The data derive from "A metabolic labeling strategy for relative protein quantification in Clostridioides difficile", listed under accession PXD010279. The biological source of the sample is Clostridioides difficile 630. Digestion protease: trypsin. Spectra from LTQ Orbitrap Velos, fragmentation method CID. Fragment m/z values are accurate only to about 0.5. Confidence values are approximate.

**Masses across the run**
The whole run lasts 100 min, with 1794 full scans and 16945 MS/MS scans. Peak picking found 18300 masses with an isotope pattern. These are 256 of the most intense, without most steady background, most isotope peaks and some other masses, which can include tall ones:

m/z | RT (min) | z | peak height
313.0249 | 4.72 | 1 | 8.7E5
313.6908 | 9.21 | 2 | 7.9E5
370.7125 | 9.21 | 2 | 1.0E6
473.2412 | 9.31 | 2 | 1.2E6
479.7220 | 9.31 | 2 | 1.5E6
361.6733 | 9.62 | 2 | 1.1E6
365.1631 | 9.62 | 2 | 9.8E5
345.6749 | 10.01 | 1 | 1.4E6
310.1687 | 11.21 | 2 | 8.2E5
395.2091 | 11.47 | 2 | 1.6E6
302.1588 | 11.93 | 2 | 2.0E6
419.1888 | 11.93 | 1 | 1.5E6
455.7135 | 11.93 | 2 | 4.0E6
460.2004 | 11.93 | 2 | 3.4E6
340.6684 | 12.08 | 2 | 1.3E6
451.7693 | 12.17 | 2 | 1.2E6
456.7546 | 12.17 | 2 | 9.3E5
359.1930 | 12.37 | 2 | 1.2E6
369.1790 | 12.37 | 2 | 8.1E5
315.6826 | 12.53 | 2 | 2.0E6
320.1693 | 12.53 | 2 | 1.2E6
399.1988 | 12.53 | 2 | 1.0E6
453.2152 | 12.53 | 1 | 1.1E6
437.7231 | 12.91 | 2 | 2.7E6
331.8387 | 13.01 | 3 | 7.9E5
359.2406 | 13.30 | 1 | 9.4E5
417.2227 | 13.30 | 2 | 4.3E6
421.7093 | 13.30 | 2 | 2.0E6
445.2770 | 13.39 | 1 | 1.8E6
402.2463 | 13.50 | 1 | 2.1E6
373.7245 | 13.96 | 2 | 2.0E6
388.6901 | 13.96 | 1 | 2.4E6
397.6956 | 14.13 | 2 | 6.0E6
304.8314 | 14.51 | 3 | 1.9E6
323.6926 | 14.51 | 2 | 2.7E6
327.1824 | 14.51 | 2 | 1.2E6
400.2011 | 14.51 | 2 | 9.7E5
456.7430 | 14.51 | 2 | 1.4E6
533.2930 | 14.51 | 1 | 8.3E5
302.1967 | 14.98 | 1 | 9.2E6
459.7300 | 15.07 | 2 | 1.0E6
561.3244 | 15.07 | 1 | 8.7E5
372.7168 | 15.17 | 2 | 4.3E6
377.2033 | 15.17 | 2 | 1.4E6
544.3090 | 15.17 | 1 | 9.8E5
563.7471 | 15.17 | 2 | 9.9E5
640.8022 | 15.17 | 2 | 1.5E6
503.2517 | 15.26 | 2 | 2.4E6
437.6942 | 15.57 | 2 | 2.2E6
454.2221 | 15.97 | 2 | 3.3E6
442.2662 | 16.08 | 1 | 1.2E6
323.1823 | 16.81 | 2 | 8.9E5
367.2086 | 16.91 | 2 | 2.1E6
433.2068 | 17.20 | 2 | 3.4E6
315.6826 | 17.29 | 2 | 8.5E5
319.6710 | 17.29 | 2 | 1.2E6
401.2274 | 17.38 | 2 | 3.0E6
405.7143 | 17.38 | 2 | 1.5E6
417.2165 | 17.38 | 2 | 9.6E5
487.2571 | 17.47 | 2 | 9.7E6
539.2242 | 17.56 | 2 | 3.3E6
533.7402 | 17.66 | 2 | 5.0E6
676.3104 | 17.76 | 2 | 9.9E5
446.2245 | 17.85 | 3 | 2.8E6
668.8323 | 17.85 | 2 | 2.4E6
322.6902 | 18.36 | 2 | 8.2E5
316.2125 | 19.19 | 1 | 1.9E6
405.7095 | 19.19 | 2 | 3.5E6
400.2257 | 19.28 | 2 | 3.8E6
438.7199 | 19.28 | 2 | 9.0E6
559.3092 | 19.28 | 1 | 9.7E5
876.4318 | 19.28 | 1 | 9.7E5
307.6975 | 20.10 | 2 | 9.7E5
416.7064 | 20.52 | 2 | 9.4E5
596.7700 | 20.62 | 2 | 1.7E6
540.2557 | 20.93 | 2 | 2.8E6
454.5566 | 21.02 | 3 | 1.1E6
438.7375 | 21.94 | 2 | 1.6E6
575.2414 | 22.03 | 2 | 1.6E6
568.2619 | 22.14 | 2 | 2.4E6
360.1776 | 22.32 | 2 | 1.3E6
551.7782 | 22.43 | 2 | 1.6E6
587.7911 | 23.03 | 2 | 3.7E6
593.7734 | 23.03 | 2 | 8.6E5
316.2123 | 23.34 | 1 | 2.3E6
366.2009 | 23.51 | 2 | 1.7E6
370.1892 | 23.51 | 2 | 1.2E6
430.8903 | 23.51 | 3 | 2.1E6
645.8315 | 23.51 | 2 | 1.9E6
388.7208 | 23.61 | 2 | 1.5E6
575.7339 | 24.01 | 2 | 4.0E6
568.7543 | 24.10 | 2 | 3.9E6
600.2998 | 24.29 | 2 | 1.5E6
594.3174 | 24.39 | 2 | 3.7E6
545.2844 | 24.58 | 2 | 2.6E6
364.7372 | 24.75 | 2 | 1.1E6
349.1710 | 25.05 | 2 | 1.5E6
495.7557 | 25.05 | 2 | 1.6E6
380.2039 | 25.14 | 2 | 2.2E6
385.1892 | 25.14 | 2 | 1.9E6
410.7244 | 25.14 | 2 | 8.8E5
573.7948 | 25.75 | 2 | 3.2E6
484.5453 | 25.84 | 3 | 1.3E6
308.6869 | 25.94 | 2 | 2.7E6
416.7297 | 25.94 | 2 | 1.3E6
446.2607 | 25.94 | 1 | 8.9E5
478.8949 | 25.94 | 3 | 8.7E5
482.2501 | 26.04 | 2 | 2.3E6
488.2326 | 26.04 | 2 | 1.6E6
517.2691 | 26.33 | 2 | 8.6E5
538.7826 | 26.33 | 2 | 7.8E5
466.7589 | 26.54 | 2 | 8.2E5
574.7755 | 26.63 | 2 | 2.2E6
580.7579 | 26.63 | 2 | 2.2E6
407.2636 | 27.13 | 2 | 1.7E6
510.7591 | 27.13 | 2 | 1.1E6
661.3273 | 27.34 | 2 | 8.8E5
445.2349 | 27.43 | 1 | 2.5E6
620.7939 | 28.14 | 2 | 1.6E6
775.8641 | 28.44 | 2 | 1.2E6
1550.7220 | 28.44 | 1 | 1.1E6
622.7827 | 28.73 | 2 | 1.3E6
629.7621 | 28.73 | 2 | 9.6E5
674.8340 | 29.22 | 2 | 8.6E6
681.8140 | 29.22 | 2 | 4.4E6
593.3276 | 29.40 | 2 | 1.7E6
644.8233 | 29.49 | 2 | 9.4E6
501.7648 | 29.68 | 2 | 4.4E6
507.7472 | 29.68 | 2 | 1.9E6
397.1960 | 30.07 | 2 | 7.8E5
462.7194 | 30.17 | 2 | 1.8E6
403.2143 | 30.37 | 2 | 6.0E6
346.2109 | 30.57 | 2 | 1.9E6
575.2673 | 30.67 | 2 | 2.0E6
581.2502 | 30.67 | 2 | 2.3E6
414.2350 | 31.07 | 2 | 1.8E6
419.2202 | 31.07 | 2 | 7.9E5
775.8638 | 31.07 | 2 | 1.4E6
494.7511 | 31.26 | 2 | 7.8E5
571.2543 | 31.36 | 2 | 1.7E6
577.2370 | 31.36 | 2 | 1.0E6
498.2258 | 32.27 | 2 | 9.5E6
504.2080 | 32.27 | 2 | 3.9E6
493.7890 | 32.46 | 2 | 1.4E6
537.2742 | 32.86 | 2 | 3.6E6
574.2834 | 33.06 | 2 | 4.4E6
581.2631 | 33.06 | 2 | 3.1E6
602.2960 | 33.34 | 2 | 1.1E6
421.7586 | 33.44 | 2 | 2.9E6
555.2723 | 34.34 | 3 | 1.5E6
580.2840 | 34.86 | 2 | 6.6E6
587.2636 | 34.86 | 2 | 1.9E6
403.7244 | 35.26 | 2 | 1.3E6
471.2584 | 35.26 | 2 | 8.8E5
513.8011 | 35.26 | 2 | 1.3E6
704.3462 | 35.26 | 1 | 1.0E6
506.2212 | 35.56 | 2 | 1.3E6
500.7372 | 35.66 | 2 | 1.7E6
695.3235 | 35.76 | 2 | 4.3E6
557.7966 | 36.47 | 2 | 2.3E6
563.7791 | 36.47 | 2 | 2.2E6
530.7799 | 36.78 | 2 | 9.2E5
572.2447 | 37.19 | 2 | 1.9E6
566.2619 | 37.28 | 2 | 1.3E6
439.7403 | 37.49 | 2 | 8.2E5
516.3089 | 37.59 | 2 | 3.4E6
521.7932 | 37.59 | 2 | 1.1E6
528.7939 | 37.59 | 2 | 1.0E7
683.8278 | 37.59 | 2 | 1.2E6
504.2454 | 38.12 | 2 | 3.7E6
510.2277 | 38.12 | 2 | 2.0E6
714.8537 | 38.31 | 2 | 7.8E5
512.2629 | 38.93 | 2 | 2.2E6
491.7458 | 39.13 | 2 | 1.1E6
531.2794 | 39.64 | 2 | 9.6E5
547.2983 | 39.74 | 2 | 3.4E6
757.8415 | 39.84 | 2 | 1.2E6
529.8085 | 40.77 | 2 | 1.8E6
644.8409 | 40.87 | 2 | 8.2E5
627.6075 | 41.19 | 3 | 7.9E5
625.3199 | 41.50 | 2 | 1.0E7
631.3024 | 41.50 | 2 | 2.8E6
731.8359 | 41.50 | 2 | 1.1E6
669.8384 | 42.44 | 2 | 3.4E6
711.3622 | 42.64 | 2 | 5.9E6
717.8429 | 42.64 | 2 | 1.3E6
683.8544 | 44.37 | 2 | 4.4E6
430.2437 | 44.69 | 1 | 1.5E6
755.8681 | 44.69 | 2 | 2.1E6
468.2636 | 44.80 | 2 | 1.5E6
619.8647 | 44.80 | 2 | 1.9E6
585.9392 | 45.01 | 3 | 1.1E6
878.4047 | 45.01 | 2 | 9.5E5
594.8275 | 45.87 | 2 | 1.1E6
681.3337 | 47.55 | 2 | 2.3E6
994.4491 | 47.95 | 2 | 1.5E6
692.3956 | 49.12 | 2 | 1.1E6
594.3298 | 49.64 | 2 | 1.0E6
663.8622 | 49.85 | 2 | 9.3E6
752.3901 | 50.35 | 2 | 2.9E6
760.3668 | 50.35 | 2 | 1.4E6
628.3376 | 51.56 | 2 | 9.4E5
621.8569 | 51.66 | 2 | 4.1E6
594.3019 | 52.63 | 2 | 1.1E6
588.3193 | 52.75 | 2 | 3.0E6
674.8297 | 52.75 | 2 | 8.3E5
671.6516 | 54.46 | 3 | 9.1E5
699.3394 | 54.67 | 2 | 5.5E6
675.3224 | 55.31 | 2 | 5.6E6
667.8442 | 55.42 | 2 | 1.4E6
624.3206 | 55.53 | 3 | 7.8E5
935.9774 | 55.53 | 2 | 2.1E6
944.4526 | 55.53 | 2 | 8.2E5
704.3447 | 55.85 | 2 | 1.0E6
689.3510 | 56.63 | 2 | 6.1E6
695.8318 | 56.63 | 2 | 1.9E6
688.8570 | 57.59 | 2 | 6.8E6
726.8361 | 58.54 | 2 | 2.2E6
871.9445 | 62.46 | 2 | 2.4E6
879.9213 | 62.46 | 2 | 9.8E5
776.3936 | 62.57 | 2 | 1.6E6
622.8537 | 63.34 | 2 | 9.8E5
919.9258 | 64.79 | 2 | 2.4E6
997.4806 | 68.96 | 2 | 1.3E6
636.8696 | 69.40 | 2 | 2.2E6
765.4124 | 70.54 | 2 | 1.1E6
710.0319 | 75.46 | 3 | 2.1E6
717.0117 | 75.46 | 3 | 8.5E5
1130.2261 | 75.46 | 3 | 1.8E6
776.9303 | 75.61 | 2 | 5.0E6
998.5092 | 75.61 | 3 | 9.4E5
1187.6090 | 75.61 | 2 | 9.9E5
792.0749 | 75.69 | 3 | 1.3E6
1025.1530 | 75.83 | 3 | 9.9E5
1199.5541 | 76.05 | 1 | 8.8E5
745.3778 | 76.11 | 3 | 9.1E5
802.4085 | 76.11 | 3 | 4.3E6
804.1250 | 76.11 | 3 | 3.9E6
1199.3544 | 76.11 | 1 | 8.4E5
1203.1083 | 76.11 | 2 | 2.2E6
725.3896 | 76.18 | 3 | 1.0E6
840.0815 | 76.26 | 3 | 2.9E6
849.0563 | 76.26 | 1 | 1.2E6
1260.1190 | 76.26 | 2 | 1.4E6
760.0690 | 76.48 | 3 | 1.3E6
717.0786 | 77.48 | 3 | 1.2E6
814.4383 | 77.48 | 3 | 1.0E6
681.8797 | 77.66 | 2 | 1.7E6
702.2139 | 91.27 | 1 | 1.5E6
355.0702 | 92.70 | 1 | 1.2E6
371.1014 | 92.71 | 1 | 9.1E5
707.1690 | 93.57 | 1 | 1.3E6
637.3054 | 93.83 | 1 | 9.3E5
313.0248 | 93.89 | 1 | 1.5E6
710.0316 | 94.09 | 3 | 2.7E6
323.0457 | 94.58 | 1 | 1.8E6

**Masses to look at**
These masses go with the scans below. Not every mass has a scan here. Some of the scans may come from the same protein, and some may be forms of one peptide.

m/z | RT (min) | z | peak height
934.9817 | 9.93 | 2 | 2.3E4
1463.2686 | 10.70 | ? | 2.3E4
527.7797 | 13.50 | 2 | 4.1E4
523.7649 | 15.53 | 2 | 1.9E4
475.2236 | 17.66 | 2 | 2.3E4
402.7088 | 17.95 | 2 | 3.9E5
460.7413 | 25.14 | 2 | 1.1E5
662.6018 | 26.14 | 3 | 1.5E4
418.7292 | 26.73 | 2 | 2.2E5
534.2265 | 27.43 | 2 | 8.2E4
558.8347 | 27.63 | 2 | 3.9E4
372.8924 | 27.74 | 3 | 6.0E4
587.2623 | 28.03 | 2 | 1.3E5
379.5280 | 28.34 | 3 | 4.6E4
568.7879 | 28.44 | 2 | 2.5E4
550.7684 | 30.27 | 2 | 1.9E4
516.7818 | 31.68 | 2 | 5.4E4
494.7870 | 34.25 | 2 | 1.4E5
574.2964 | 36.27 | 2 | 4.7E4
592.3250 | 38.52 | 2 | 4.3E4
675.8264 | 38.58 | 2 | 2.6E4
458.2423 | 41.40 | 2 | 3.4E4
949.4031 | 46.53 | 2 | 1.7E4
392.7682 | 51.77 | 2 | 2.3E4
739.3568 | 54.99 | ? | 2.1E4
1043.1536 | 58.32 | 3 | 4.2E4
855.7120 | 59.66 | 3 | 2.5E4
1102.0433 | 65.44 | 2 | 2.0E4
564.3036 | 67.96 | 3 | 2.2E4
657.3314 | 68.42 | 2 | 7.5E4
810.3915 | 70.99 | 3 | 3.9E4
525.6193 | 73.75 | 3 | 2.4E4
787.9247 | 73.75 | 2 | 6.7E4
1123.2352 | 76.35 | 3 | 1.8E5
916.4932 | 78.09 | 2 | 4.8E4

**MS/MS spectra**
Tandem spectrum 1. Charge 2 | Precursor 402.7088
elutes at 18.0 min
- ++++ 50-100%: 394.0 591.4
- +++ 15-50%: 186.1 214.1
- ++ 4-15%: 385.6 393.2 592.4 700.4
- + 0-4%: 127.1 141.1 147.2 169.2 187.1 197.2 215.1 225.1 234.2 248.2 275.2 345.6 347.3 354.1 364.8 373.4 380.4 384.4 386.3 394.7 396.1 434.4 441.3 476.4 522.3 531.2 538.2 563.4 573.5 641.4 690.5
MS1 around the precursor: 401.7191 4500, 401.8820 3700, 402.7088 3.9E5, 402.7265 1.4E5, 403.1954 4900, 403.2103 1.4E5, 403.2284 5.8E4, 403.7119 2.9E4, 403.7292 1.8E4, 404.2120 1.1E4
First choice: NVDEISK (0.99)
From: Arginine--tRNA ligase (argS, Q189Q7)
Peaks accounted for: y(1) = 147.2, y(2) = 234.2, y(3) = 347.3, y(4) = 476.4, y(5) = 591.4, y(6) = 690.5, b(2) = 214.1, y(5)-H2O = 573.5, a(2) = 186.1, precursor-H2O²⁺ = 394.0, y(5) iso1 = 592.4

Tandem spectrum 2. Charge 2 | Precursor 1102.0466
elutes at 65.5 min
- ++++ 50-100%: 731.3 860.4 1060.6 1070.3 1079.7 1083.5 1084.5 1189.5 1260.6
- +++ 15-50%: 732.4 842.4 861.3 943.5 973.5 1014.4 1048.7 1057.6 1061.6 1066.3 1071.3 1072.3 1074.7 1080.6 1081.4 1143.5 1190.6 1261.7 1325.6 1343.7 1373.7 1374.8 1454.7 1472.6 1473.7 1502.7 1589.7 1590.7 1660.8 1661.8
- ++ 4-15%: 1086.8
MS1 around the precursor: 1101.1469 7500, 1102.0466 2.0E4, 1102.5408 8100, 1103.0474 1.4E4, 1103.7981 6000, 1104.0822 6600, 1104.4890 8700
First choice: APNM(ox)IASELAESIEPSGEITK (0.99)
From: Arginine--tRNA ligase (argS, Q189Q7)
Peaks accounted for: y(7) = 731.3, y(8) = 860.4, y(9) = 973.5, y(10) = 1060.6, y(11) = 1189.5, y(12) = 1260.6, y(13) = 1373.7, y(14) = 1502.7, y(15) = 1589.7, y(16) = 1660.8, b(9) = 943.5, b(10) = 1014.4, b(11) = 1143.5, b(13) = 1343.7, b(14) = 1472.6, y(8)-H2O = 842.4, y(20)-H2O²⁺ = 1057.6, b(13)-H2O = 1325.6, b(14)-H2O = 1454.7, y(7) iso1 = 732.4, y(8) iso1 = 861.3, y(10) iso1 = 1061.6, y(11) iso1 = 1190.6, y(12) iso1 = 1261.7, y(13) iso1 = 1374.8, b(14) iso1 = 1473.7, y(15) iso1 = 1590.7, y(16) iso1 = 1661.8

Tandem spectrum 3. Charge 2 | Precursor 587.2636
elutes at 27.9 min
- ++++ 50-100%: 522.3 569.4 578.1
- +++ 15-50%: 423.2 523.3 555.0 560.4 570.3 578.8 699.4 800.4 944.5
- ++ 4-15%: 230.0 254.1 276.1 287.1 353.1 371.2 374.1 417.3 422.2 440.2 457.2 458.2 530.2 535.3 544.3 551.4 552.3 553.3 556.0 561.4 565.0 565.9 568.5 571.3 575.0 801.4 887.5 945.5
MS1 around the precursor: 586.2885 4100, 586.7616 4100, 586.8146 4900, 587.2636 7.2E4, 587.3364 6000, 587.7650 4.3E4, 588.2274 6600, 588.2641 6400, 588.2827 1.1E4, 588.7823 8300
First choice: NDGSTLYM(ox)TR (0.99)
From: Arginine--tRNA ligase (argS, Q189Q7)
Peaks accounted for: y(2) = 276.1, y(3) = 423.2, y(5) = 699.4, y(6) = 800.4, y(7) = 887.5, y(8) = 944.5, y(9)²⁺ = 530.2, b(2) = 230.0, b(3) = 287.1, b(4) = 374.1, b(5)-H2O = 457.2, precursor-H2O²⁺ = 578.1, y(6) iso1 = 801.4, y(8) iso1 = 945.5

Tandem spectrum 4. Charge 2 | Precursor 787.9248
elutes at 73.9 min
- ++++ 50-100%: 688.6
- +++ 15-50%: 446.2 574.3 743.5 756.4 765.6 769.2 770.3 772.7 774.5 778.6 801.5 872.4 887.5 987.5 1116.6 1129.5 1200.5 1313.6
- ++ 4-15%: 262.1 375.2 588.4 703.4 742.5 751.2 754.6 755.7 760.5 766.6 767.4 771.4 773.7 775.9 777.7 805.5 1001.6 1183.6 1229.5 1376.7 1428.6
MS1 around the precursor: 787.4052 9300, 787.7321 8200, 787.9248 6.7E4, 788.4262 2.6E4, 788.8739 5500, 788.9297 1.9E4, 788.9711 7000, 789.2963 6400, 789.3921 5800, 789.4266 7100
First choice: VVFLEDALNQAIDK (0.99)
From: Arginine--tRNA ligase (argS, Q189Q7)
Peaks accounted for: y(2) = 262.1, y(3) = 375.2, y(4) = 446.2, y(5) = 574.3, y(6) = 688.6, y(7) = 801.5, y(8) = 872.4, y(9) = 987.5, y(10) = 1116.6, y(11) = 1229.5, y(12) = 1376.7, b(5) = 588.4, b(6) = 703.4, b(7) = 774.5, b(8) = 887.5, b(9) = 1001.6, b(10) = 1129.5, b(11) = 1200.5, b(12) = 1313.6, b(13) = 1428.6, b(7)-H2O = 756.4, b(11)-NH3 = 1183.6

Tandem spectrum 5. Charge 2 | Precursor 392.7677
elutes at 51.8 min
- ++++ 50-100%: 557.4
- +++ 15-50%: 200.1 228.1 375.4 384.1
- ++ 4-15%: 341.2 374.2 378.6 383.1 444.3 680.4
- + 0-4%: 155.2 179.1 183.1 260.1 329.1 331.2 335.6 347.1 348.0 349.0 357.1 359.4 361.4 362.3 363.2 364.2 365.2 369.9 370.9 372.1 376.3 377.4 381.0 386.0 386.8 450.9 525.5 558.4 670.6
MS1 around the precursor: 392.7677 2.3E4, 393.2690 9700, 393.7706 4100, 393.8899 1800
First choice: NILLALK (0.95)
From: Arginine--tRNA ligase (argS, Q189Q7)
Peaks accounted for: y(3) = 331.2, y(4) = 444.3, y(5) = 557.4, b(2) = 228.1, b(3) = 341.2, a(2) = 200.1, precursor-H2O²⁺ = 384.1, y(5) iso1 = 558.4

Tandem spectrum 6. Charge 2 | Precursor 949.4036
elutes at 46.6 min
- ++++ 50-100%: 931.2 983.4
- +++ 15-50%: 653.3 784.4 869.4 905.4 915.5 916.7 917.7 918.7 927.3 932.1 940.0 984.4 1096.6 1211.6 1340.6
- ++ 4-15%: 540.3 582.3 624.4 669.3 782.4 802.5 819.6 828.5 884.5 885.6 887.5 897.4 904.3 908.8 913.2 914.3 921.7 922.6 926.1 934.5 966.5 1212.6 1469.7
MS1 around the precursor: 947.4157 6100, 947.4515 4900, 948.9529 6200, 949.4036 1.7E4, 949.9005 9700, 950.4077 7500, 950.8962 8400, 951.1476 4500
First choice: ELGEEEDINSEADEYR (0.99)
From: Lon protease (lon, Q180E4)
Peaks accounted for: y(4) = 582.3, y(5) = 653.3, y(6) = 782.4, y(7) = 869.4, y(8) = 983.4, y(9) = 1096.6, y(10) = 1211.6, y(11) = 1340.6, y(12) = 1469.7, y(14)²⁺ = 828.5, b(7) = 802.5, b(8) = 915.5, b(5)-H2O = 540.3, b(6)-H2O = 669.3, b(7)-H2O = 784.4, b(8)-H2O = 897.4, a(8) = 887.5, y(8) iso1 = 984.4, y(10) iso1 = 1212.6

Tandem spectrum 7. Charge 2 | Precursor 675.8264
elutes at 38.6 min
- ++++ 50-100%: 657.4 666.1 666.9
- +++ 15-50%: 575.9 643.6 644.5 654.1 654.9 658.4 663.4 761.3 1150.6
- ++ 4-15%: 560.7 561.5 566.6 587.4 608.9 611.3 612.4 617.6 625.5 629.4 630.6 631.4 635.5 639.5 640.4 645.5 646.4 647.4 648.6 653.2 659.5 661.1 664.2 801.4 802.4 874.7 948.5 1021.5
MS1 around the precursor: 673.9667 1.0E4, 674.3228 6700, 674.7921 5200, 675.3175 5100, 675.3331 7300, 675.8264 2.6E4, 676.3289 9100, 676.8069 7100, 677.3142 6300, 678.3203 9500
First choice: TVEM(ox)INEELEK (0.99)
From: Succinate-semialdehyde dehydrogenase (NAD(P)+) (sucD, Q185L7)
Peaks accounted for: y(5) = 647.4, y(6) = 761.3, y(7) = 874.7, y(8) = 1021.5, y(9) = 1150.6, y(9)²⁺ = 575.9, y(10)²⁺ = 625.5, y(5)-H2O = 629.4

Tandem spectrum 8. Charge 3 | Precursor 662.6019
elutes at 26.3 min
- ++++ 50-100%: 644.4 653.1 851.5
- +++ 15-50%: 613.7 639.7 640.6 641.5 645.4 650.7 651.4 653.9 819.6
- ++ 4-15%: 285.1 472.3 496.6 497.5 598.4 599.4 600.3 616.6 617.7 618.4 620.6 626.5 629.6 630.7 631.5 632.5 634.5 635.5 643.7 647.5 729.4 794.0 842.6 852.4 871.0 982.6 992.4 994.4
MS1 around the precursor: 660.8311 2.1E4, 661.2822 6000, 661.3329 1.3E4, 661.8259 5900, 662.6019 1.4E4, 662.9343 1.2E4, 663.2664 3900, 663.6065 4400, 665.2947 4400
First choice: FHDEAEQHPEM(ox)EDEAR (0.90)
From: Arginine--tRNA ligase (argS, Q189Q7)
Peaks accounted for: y(8) = 992.4, y(8)²⁺ = 496.6, y(10)²⁺ = 629.6, y(13)²⁺ = 794.0, y(14)²⁺ = 851.5, y(15)³⁺ = 613.7, b(2) = 285.1, b(8) = 994.4, b(14)²⁺ = 871.0, y(4)-H2O = 472.3, y(12)²⁺ or b(6) = 729.4

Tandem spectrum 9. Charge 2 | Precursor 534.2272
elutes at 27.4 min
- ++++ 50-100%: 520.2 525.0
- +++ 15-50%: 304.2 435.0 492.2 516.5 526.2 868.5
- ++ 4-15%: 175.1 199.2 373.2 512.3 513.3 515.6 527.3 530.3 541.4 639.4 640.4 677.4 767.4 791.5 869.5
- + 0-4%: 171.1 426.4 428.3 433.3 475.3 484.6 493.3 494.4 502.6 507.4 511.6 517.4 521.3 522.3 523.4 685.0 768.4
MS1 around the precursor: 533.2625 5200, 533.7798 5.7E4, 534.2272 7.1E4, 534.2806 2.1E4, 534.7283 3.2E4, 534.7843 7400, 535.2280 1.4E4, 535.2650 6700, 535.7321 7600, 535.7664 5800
First choice: EM(ox)NFPEER (0.99)
From: Alanine--tRNA ligase (alaS, Q18BE7)
Peaks accounted for: y(1) = 175.1, y(2) = 304.2, y(3) = 433.3, y(4) = 530.3, y(5) = 677.4, y(6) = 791.5, y(4)-H2O = 512.3, y(4)-NH3 = 513.3, b(3)-H2O = 373.2, b(4)-H2O = 520.2, precursor-H2O²⁺ = 525.0

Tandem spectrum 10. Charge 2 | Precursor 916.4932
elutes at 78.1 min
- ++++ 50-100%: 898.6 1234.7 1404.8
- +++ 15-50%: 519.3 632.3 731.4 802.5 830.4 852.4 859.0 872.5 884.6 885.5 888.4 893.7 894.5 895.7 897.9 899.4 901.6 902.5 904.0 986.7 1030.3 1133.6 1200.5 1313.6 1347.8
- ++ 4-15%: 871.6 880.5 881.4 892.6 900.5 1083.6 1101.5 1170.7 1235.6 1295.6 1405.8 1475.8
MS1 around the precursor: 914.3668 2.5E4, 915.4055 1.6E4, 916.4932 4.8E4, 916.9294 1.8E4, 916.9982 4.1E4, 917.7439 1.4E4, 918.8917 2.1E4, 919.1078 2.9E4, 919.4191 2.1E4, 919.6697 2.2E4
First choice: DGPSAGITM(ox)ALAVISALTK (0.99)
From: Lon protease (lon, Q180E4)
Peaks accounted for: y(5) = 519.3, y(6) = 632.3, y(7) = 731.4, y(8) = 802.5, y(10) = 986.7, y(11) = 1133.6, y(12) = 1234.7, y(13) = 1347.8, y(14) = 1404.8, y(15) = 1475.8, y(17)²⁺ = 830.4, y(18)²⁺ = 859.0, b(11) = 1030.3, b(12) = 1101.5, b(13) = 1200.5, b(14) = 1313.6, y(9)-NH3 = 898.6, b(14)-H2O = 1295.6, y(12) iso1 = 1235.6, y(14) iso1 = 1405.8

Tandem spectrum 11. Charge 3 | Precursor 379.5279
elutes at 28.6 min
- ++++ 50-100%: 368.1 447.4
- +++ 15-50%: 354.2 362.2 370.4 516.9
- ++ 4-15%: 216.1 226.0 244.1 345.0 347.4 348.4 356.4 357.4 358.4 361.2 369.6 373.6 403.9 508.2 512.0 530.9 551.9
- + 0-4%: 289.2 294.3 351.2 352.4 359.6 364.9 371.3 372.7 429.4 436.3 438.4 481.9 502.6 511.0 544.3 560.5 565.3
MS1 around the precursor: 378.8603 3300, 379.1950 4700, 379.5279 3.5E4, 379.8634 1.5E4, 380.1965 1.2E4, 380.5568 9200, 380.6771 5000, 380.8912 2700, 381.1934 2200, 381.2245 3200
First choice: NESLKEFNR (0.99)
From: Arginine--tRNA ligase (argS, Q189Q7)
Peaks accounted for: y(2) = 289.2, y(3) = 436.3, y(4) = 565.3, y(6)²⁺ = 403.9, y(7)²⁺ = 447.4, y(8)²⁺ = 512.0, b(2) = 244.1, a(2) = 216.1, b(2)-H2O or y(5)-H2O³⁺ = 226.0, precursor-H2O³⁺ = 373.6

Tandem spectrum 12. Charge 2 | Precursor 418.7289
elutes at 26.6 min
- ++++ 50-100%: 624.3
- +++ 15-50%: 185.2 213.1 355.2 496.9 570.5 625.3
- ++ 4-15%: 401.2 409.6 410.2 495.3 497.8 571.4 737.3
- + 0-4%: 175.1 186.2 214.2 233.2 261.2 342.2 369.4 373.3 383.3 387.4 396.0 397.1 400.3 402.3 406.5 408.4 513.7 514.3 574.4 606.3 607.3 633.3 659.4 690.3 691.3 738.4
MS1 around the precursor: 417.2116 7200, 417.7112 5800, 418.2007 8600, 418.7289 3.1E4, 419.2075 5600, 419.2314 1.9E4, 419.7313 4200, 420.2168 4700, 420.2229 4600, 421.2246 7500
First choice: VIESFNK (0.99)
From: Arginine--tRNA ligase (argS, Q189Q7)
Peaks accounted for: y(2) = 261.2, y(4) = 495.3, y(5) = 624.3, y(6) = 737.3, b(2) = 213.1, b(3) = 342.2, b(6) = 690.3, y(5)-H2O = 606.3, a(2) = 185.2, a(4) = 401.2, precursor-H2O²⁺ = 409.6, y(5) iso1 = 625.3, y(6) iso1 = 738.4

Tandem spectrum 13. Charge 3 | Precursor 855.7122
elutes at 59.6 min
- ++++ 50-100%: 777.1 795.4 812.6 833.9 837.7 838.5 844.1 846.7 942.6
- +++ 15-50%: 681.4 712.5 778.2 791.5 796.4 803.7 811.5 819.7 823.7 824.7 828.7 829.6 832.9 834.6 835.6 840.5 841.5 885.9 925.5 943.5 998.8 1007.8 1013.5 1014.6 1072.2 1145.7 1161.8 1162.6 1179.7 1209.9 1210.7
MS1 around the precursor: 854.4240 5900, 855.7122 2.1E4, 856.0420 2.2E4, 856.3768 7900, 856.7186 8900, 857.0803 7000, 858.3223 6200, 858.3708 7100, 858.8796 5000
First choice: EILEEEHLSVDEEAFNEEM(ox)EK (0.99)
From: Alanine--tRNA ligase (alaS, Q18BE7)
Peaks accounted for: y(5) = 681.4, y(6) = 795.4, y(7) = 942.6, y(8) = 1013.5, b(10) = 1179.7, b(12)²⁺ = 712.5, b(13)²⁺ = 777.1, b(14)²⁺ = 812.6, b(15)²⁺ = 885.9, b(17)²⁺ = 1007.8, b(18)²⁺ = 1072.2, b(19)²⁺ = 1145.7, y(7)-NH3 = 925.5, b(17)-H2O²⁺ = 998.8, b(20)²⁺ or y(20)-H2O²⁺ = 1209.9, y(6) iso1 = 796.4, y(7) iso1 = 943.5, y(8) iso1 = 1014.6

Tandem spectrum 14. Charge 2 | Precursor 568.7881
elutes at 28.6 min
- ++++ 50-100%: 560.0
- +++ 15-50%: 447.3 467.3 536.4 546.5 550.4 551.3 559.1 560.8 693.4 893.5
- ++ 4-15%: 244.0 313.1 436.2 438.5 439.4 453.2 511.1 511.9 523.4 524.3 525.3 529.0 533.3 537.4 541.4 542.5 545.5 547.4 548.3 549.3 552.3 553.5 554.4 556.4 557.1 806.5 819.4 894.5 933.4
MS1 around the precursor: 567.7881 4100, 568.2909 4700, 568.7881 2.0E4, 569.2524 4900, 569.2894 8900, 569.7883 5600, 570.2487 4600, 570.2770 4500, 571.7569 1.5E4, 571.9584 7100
Same neutral mass as scan 11, in a different charge state and at about the same time. Recurring here: that scan's b(2), y(3), y(7)²⁺ and y(8)²⁺.
First choice: NESLKEFNR (0.99)
From: Arginine--tRNA ligase (argS, Q189Q7)
Peaks accounted for: y(3) = 436.2, y(5) = 693.4, y(6) = 806.5, y(7) = 893.5, y(7)²⁺ = 447.3, y(8)²⁺ = 511.9, b(2) = 244.0, b(3)-H2O = 313.1, precursor-H2O²⁺ = 560.0, y(7) iso1 = 894.5

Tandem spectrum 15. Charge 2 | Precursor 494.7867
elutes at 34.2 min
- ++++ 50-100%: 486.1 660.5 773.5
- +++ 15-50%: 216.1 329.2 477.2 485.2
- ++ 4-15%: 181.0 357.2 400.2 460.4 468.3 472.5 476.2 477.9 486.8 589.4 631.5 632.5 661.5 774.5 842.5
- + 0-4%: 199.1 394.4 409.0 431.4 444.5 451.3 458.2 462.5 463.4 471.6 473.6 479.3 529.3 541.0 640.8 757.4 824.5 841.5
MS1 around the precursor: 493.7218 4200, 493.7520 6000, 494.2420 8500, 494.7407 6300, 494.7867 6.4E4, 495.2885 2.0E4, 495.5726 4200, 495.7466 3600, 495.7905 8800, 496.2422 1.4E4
First choice: SQLAETVIK (0.99)
From: Arginine--tRNA ligase (argS, Q189Q7)
Peaks accounted for: y(4) = 460.4, y(5) = 589.4, y(6) = 660.5, y(7) = 773.5, b(2) = 216.1, b(3) = 329.2, b(4) = 400.2, b(5) = 529.3, b(8) = 842.5, b(2)-NH3 = 199.1, b(8)-H2O = 824.5, precursor-H2O²⁺ = 486.1, y(6) iso1 = 661.5, y(7) iso1 = 774.5

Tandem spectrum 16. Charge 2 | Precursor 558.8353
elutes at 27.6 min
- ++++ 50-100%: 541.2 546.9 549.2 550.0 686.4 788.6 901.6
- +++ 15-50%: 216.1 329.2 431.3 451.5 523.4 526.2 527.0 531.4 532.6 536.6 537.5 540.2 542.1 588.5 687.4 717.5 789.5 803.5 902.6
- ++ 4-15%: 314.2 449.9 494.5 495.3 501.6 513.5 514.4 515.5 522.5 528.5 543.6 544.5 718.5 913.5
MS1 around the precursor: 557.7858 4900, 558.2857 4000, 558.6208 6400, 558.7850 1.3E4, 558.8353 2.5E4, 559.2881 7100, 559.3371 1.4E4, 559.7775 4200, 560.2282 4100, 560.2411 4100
Against scan 15, the neutral mass is about 128.10 Da heavier. The peaks in common include scan 15's b(2) and b(3). Moved by the same mass: that scan's y(4) to 588.5 (y(5) here), y(5) to 717.5 (y(6) here), y(6) to 788.6 (y(7) here), y(7) to 901.6 (y(8) here).
First choice: SQLAETVIKK (0.99)
From: Arginine--tRNA ligase (argS, Q189Q7)
Peaks accounted for: y(5) = 588.5, y(6) = 717.5, y(7) = 788.6, y(8) = 901.6, y(8)²⁺ = 451.5, b(2) = 216.1, b(3) = 329.2, precursor-H2O²⁺ = 550.0, y(6) iso1 = 718.5, y(7) iso1 = 789.5, y(8) iso1 = 902.6

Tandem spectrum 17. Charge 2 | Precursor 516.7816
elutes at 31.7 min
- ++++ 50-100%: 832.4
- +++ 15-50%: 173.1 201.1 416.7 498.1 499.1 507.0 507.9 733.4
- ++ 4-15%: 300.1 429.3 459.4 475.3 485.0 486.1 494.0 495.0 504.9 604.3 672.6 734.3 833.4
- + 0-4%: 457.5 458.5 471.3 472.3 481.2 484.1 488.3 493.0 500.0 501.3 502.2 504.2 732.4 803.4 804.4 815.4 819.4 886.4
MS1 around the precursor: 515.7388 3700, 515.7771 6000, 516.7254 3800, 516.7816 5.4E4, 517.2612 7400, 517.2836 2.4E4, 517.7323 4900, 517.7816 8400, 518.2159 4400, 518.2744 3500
First choice: SIVEENTLK (0.99)
From: CRISPR-associated protein, CXXC-CXXC (CD630_29810, Q184H0)
Peaks accounted for: y(4) = 475.3, y(5) = 604.3, y(6) = 733.4, y(7) = 832.4, y(7)²⁺ = 416.7, b(2) = 201.1, b(3) = 300.1, b(4) = 429.3, b(8) = 886.4, y(7)-NH3 = 815.4, a(2) = 173.1, precursor-H2O²⁺ = 507.9, y(6) iso1 = 734.3, y(7) iso1 = 833.4

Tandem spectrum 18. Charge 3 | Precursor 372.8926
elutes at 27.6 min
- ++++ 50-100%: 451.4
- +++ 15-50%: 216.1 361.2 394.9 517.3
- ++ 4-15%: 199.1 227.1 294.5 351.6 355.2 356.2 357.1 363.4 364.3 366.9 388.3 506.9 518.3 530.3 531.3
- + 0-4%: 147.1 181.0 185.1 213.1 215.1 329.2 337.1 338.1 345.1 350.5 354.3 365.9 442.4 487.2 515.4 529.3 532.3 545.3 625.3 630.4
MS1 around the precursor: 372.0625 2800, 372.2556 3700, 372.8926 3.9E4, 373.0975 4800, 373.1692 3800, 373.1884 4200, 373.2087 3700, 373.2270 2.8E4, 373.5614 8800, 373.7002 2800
Same neutral mass as scan 16, at another charge and at about the same time. Recurring here: that scan's b(2), b(3) and y(8)²⁺.
First choice: SQLAETVIKK (0.99)
From: Arginine--tRNA ligase (argS, Q189Q7)
Peaks accounted for: y(1) = 147.1, y(3) = 388.3, y(7)²⁺ = 394.9, y(8)²⁺ = 451.4, y(9)²⁺ = 515.4, b(2) = 216.1, b(3) = 329.2, b(5) = 529.3, b(6) = 630.4, b(2)-NH3 = 199.1

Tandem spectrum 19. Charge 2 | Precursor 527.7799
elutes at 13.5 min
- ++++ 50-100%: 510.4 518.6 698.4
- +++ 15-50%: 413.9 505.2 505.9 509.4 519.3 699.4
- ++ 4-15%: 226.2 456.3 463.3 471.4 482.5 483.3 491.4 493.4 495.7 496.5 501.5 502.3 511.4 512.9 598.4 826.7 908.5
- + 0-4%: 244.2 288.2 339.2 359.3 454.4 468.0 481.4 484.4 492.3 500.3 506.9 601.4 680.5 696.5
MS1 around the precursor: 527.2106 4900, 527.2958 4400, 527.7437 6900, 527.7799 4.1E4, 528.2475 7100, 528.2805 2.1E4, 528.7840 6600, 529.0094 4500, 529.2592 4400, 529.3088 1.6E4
First choice: IDKPGANPDK (0.99)
From: Translation initiation factor IF-2 (infB, Q18BH4)
Peaks accounted for: y(3) = 359.3, y(6) = 601.4, y(7) = 698.4, y(8) = 826.7, y(8)²⁺ = 413.9, y(9)²⁺ = 471.4, b(4) = 454.4, b(7) = 696.5, b(9) = 908.5, y(2)-H2O = 244.2, y(4)-NH3 = 456.3, y(7)-H2O = 680.5, b(3)-H2O = 339.2, b(5)-H2O = 493.4, precursor-H2O²⁺ = 518.6, y(7) iso1 = 699.4

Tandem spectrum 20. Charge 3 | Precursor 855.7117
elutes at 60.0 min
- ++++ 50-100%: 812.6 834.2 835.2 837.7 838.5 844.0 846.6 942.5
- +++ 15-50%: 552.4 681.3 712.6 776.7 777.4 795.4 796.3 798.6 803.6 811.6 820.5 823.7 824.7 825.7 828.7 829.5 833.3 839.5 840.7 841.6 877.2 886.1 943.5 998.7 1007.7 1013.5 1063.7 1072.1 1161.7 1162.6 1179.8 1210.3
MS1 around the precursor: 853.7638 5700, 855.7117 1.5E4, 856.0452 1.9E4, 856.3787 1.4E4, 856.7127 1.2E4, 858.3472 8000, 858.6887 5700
The same precursor as scan 13 and at about the same time. Recurring here: scan 13's b(14)²⁺, b(15)²⁺, b(17)²⁺, b(18)²⁺, y(5), y(6), y(7) and y(8).
First choice: EILEEEHLSVDEEAFNEEM(ox)EK (0.99)
From: Alanine--tRNA ligase (alaS, Q18BE7)
Peaks accounted for: y(4) = 552.4, y(5) = 681.3, y(6) = 795.4, y(7) = 942.5, y(8) = 1013.5, b(10) = 1179.8, b(12)²⁺ = 712.6, b(14)²⁺ = 812.6, b(15)²⁺ = 886.1, b(17)²⁺ = 1007.7, b(18)²⁺ = 1072.1, b(20)²⁺ = 1210.3, b(15)-H2O²⁺ = 877.2, b(17)-H2O²⁺ = 998.7, y(7) iso1 = 943.5

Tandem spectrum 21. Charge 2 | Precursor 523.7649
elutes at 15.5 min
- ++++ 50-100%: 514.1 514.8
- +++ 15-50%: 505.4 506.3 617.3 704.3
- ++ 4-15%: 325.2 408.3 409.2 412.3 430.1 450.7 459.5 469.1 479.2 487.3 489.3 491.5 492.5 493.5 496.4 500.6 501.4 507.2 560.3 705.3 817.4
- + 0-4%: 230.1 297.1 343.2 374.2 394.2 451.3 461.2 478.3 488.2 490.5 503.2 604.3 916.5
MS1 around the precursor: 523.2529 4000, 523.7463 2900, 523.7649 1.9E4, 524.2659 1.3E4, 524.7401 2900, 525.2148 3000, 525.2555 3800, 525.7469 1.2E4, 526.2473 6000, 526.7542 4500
First choice: AGTLSGGEAQR (0.99)
From: UvrABC system protein A (uvrA, Q180Q9)
Peaks accounted for: y(3) = 374.2, y(4) = 503.2, y(5) = 560.3, y(6) = 617.3, y(7) = 704.3, y(8) = 817.4, y(8)²⁺ = 409.2, b(3) = 230.1, b(4) = 343.2, b(5) = 430.1, b(6) = 487.3, y(9)-H2O²⁺ = 450.7, y(10)-H2O²⁺ = 479.2, b(4)-H2O = 325.2, b(5)-H2O = 412.3, precursor-H2O²⁺ = 514.8, y(7) iso1 = 705.3

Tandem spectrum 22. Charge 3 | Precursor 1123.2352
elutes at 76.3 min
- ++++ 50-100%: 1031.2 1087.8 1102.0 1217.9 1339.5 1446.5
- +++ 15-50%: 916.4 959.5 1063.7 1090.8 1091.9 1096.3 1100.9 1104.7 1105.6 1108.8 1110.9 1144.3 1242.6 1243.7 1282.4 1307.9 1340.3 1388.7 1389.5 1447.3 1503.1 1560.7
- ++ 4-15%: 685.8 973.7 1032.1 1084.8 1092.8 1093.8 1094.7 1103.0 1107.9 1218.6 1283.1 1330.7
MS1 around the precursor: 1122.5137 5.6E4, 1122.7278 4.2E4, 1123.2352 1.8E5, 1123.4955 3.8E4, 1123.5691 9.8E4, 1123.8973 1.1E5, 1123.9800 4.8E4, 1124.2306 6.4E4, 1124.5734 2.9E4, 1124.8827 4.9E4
First choice: FTNLDVNEFLIDDSM(ox)IIKPADVGSDVEVVR with an M+1 precursor (0.65); or FTNLDVN(deam)EFLIDDSM(ox)IIKPADVGSDVEVVR (0.15); or FTN(deam)LDVNEFLIDDSM(ox)IIKPADVGSDVEVVR (0.10)
From: Aconitate hydratase (Citrate hydro-lyase) (acnB, Q18A28)
Peaks accounted for, taking the likeliest candidate: y(9) = 959.5, y(12) = 1242.6, y(13)²⁺ = 685.8, y(18)²⁺ = 973.7, y(19)²⁺ = 1031.2, y(20)²⁺ = 1087.8, y(21)²⁺ = 1144.3, y(22)²⁺ = 1217.9, y(23)²⁺ = 1282.4, y(24)²⁺ = 1339.5, y(25)²⁺ = 1388.7, y(26)²⁺ = 1446.5, y(27)²⁺ = 1503.1, b(23)²⁺ = 1283.1, b(8)-NH3 or y(17)²⁺ = 916.4, y(12) iso1 = 1243.7

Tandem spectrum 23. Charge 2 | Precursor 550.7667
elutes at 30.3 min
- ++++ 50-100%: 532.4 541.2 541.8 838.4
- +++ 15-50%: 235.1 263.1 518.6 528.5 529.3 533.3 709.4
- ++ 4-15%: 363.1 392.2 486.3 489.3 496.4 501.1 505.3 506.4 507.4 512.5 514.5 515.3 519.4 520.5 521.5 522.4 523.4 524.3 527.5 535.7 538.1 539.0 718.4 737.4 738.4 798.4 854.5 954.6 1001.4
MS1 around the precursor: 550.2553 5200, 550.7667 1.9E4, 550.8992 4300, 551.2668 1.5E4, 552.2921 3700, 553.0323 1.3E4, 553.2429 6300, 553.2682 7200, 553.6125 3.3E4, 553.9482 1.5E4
First choice: VYEYGGEGVK (0.99)
From: Aconitate hydratase (Citrate hydro-lyase) (acnB, Q18A28)
Peaks accounted for: y(5) = 489.3, y(7) = 709.4, y(8) = 838.4, y(9) = 1001.4, b(2) = 263.1, b(3) = 392.2, b(7) = 798.4, b(9) = 954.6, a(2) = 235.1, precursor-H2O²⁺ = 541.8

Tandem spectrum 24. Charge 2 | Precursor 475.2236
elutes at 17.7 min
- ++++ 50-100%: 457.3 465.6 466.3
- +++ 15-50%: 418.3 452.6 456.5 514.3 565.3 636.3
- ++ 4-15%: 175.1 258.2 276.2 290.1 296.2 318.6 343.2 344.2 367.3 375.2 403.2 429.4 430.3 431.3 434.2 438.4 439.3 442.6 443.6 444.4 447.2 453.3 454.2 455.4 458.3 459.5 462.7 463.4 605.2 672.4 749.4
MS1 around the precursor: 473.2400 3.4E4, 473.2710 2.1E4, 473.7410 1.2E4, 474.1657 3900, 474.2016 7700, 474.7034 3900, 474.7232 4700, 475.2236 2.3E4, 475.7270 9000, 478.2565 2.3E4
First choice: EALAM(ox)GADR (0.99)
From: Electron transfer flavoprotein small subunit (etfB3, Q18AQ6)
Peaks accounted for: y(1) = 175.1, y(2) = 290.1, y(4) = 418.3, y(5) = 565.3, y(6) = 636.3, y(7) = 749.4, y(7)²⁺ = 375.2, y(3)-H2O = 343.2, y(3)-NH3 = 344.2, b(3)-H2O = 296.2, b(4)-H2O = 367.3, b(5)-H2O = 514.3, precursor-H2O²⁺ = 466.3

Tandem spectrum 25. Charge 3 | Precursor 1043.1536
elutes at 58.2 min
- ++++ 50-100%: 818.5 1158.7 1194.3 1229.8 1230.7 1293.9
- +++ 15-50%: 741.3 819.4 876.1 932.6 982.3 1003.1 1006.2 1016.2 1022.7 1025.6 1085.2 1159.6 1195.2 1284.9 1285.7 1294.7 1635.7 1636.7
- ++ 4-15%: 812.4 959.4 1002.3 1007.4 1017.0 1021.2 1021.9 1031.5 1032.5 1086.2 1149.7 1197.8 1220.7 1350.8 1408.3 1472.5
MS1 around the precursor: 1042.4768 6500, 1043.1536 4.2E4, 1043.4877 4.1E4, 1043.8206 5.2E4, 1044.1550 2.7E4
First choice: AIEDIQAAM(ox)TGM(ox)LDPEYVDEETGKAEIR (0.90)
From: Translation initiation factor IF-2 (infB, Q18BH4)
Peaks accounted for: y(14) = 1635.7, y(14)²⁺ = 818.5, y(15)²⁺ = 876.1, y(17)²⁺ = 1006.2, y(19)²⁺ = 1085.2, y(20)²⁺ = 1158.7, y(21)²⁺ = 1194.3, y(22)²⁺ = 1229.8, y(23)²⁺ = 1293.9, y(26)²⁺ = 1472.5, b(7) = 741.3, b(8) = 812.4, b(9) = 959.4, y(20)-H2O²⁺ = 1149.7, y(22)-H2O²⁺ = 1220.7, y(16)²⁺ or b(17)-H2O²⁺ = 932.6, y(14) iso1 = 1636.7

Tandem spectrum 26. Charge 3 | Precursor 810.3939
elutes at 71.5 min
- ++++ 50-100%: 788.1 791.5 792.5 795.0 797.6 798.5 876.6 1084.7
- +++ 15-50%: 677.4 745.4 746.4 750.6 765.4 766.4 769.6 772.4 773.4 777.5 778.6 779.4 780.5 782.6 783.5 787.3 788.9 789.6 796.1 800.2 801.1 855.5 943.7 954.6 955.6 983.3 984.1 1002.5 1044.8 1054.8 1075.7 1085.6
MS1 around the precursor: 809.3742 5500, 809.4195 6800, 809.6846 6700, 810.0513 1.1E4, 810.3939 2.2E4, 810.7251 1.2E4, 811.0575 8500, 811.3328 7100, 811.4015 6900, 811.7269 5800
First choice: none found

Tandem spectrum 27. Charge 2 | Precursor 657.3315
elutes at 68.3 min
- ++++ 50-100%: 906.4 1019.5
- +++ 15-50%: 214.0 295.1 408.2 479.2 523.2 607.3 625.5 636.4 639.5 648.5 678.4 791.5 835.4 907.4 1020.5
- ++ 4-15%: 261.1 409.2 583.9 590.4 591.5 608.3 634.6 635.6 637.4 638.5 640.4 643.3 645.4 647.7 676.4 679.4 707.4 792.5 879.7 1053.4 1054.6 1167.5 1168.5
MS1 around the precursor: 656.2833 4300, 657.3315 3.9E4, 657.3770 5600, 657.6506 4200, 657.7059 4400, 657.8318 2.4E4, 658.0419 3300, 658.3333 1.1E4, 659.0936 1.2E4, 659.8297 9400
First choice: FM(ox)LDLAQAFNK (0.99)
From: Arginine--tRNA ligase (argS, Q189Q7)
Peaks accounted for: y(2) = 261.1, y(4) = 479.2, y(5) = 607.3, y(6) = 678.4, y(7) = 791.5, y(8) = 906.4, y(9) = 1019.5, y(10)²⁺ = 583.9, b(2) = 295.1, b(4) = 523.2, b(5) = 636.4, b(6) = 707.4, b(7) = 835.4, b(9) = 1053.4, b(10) = 1167.5, y(5)-NH3 = 590.4, b(3) or y(3) = 408.2, precursor-H2O²⁺ = 648.5, y(5) iso1 = 608.3, b(5) iso1 = 637.4, y(6) iso1 = 679.4, y(7) iso1 = 792.5, y(8) iso1 = 907.4, y(9) iso1 = 1020.5, b(9) iso1 = 1054.6, b(10) iso1 = 1168.5

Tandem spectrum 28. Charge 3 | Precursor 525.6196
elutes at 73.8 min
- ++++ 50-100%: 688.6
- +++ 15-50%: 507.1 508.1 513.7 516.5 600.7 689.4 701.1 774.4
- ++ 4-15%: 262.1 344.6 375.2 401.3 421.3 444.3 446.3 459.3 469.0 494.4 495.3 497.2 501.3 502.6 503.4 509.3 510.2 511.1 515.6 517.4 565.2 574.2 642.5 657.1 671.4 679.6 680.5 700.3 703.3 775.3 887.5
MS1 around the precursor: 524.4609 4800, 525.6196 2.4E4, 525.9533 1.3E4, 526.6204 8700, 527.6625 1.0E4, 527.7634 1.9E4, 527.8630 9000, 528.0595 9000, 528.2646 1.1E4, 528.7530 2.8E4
Same neutral mass as scan 4, at another charge and at about the same time. The peaks in common include that scan's b(6), b(7), b(8), y(2), y(3), y(4) and y(5).
First choice: VVFLEDALNQAIDK (0.99)
From: Arginine--tRNA ligase (argS, Q189Q7)
Peaks accounted for: y(2) = 262.1, y(3) = 375.2, y(4) = 446.3, y(5) = 574.2, y(6)²⁺ = 344.6, y(7)²⁺ = 401.3, y(9)²⁺ = 494.4, b(4) = 459.3, b(6) = 703.3, b(7) = 774.4, b(8) = 887.5, b(8)²⁺ = 444.3, b(9)²⁺ = 501.3, b(10)²⁺ = 565.2, b(11)²⁺ = 600.7, y(6)-NH3 = 671.4, y(6) or y(12)²⁺ = 688.6, b(7) iso1 = 775.3

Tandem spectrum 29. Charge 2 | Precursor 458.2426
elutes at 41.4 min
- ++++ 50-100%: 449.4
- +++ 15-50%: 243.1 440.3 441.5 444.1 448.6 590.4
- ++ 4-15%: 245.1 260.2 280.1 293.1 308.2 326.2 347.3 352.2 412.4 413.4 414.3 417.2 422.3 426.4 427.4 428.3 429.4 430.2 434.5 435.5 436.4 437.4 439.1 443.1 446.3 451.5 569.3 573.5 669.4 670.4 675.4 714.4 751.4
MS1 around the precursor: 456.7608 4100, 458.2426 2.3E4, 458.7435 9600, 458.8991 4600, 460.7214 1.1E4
First choice: (pyro)-QTLENSLK (0.95)
From: Arginine--tRNA ligase (argS, Q189Q7)
Peaks accounted for: y(2) = 260.2, y(3) = 347.3, y(5) = 590.4, y(6)²⁺ = 352.2, b(3) = 326.2, b(5) = 569.3, y(2)-NH3 = 243.1, y(5)-NH3 = 573.5, b(3)-H2O = 308.2, b(7)-H2O = 751.4, precursor-H2O²⁺ = 449.4

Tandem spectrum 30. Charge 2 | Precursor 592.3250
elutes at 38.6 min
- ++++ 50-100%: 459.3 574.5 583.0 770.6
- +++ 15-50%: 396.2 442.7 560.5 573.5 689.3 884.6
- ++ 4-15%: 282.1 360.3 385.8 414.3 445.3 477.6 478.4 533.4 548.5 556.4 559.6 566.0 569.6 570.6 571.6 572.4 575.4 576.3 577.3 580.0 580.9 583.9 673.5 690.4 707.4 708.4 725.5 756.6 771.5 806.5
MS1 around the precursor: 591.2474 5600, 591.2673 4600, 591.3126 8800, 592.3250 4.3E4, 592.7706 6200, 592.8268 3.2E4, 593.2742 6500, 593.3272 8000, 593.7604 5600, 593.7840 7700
First choice: EGINPTIVNAR (0.99)
From: 1-deoxy-D-xylulose-5-phosphate synthase (dxs, Q18B68)
Peaks accounted for: y(3) = 360.3, y(4) = 459.3, y(5) = 572.4, y(6) = 673.5, y(7) = 770.6, y(7)²⁺ = 385.8, y(8) = 884.6, y(8)²⁺ = 442.7, b(4) = 414.3, b(7) = 725.5, b(3)-H2O = 282.1, b(4)-H2O = 396.2, b(7)-H2O = 707.4, b(8)-H2O = 806.5, precursor-H2O²⁺ = 583.0, y(7) iso1 = 771.5

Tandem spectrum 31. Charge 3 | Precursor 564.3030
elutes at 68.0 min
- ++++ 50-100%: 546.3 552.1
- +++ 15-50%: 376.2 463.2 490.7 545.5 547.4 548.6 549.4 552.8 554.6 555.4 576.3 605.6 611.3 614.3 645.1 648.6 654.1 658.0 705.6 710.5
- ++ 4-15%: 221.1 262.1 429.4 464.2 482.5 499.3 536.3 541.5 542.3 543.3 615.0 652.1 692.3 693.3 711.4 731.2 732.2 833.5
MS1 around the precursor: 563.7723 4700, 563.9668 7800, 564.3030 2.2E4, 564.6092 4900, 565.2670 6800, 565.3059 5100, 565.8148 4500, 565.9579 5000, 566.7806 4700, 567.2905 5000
First choice: QVGVGAVVFQELSNSR with an M+1 precursor (0.99)
From: Arginine--tRNA ligase (argS, Q189Q7)
Peaks accounted for: y(2) = 262.1, y(3) = 376.2, y(4) = 463.2, y(5) = 576.3, y(6) = 705.6, y(7) = 833.5, y(8)²⁺ = 490.7, y(12)²⁺ = 654.1, y(14)²⁺ = 732.2, b(7) = 611.3, b(8) = 710.5, b(9)²⁺ = 429.4, b(12)²⁺ = 614.3, b(13)²⁺ = 658.0, y(4) iso1 = 464.2, b(8) iso1 = 711.4

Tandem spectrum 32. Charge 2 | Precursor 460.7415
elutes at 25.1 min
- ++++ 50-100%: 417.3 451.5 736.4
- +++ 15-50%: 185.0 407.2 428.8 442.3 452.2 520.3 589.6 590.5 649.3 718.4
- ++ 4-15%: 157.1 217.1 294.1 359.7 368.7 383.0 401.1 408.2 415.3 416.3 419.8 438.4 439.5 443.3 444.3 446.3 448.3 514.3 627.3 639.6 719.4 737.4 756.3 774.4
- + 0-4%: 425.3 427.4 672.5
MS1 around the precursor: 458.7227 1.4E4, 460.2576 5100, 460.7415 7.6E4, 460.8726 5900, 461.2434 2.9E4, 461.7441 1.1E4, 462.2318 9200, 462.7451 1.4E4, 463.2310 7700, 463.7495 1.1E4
First choice: SPSEIIM(ox)K (0.99)
From: Translation initiation factor IF-2 (infB, Q18BH4)
Peaks accounted for: y(2) = 294.1, y(3) = 407.2, y(4) = 520.3, y(5) = 649.3, y(6) = 736.4, y(6)²⁺ = 368.7, y(7)²⁺ = 417.3, b(2) = 185.0, b(4) = 401.1, b(5) = 514.3, b(6) = 627.3, b(7) = 774.4, y(6)-H2O = 718.4, y(6)-H2O²⁺ = 359.7, b(7)-H2O = 756.3, a(2) = 157.1, precursor-H2O²⁺ = 451.5, y(3) iso1 = 408.2, y(6) iso1 = 737.4

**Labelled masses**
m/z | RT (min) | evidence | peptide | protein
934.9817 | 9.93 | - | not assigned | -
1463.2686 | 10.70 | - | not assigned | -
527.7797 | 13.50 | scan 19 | IDKPGANPDK | infB
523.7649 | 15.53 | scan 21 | AGTLSGGEAQR | uvrA
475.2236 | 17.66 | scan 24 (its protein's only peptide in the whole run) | EALAM(ox)GADR | etfB3 (rests on one peptide)
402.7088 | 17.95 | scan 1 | NVDEISK | argS
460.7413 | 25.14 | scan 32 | SPSEIIM(ox)K | infB
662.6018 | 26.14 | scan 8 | FHDEAEQHPEM(ox)EDEAR | argS
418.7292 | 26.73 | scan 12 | VIESFNK | argS
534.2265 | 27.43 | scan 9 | EM(ox)NFPEER | alaS
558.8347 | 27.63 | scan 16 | SQLAETVIKK | argS
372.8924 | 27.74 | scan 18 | SQLAETVIKK | argS
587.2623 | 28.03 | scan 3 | NDGSTLYM(ox)TR | argS
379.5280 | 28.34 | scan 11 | NESLKEFNR | argS
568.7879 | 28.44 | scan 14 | NESLKEFNR | argS
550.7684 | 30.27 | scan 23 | VYEYGGEGVK | acnB
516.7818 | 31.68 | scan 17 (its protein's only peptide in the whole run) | SIVEENTLK | CRISPR-associated protein, CXXC-CXXC (Q184H0) (rests on one peptide)
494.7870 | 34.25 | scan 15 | SQLAETVIK | argS
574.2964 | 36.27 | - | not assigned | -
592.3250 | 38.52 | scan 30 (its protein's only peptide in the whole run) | EGINPTIVNAR | dxs (rests on one peptide)
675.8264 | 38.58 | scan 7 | TVEM(ox)INEELEK | sucD
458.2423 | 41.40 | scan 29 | (pyro)-QTLENSLK | argS
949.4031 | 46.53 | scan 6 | ELGEEEDINSEADEYR | lon
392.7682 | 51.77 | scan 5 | NILLALK | argS
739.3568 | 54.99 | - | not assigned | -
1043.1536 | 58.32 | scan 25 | AIEDIQAAM(ox)TGM(ox)LDPEYVDEETGKAEIR | infB
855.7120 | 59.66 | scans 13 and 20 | EILEEEHLSVDEEAFNEEM(ox)EK | alaS
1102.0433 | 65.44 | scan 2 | APNM(ox)IASELAESIEPSGEITK | argS
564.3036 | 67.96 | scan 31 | QVGVGAVVFQELSNSR with an M+1 precursor | argS
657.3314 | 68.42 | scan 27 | FM(ox)LDLAQAFNK | argS
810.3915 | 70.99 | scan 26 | not assigned | -
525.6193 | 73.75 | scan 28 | VVFLEDALNQAIDK | argS
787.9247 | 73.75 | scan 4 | VVFLEDALNQAIDK | argS
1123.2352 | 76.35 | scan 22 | FTNLDVNEFLIDDSM(ox)IIKPADVGSDVEVVR with an M+1 precursor (uncertain) | acnB
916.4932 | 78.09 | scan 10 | DGPSAGITM(ox)ALAVISALTK | lon

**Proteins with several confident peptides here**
- Scans 1, 2, 3, 4, 5, 8, 11, 12, 14, 15, 16, 18, 27, 28, 29 and 31: 13 peptides of Arginine--tRNA ligase (argS, Q189Q7). These scans cover residues 53-73, 88-97, 198-213, 235-243, 302-311, 380-393, 407-429, 489-502, 512-522 and 549-556 of its 566 residues.
- Scans 6 and 10: 2 peptides of Lon protease (lon, Q180E4). These scans cover residues 246-261 and 683-701 of its 787 residues.
- Scans 9, 13 and 20: 2 peptides of Alanine--tRNA ligase (alaS, Q18BE7). These scans cover residues 141-148 and 406-426 of its 879 residues.
- Scans 19, 25 and 32: 3 peptides of Translation initiation factor IF-2 (infB, Q18BH4). These scans cover residues 80-87, 257-266 and 531-558 of its 646 residues.
- Scans 22 and 23: 2 peptides of Aconitate hydratase (Citrate hydro-lyase) (acnB, Q18A28). These scans cover residues 191-200 and 419-448 of its 641 residues.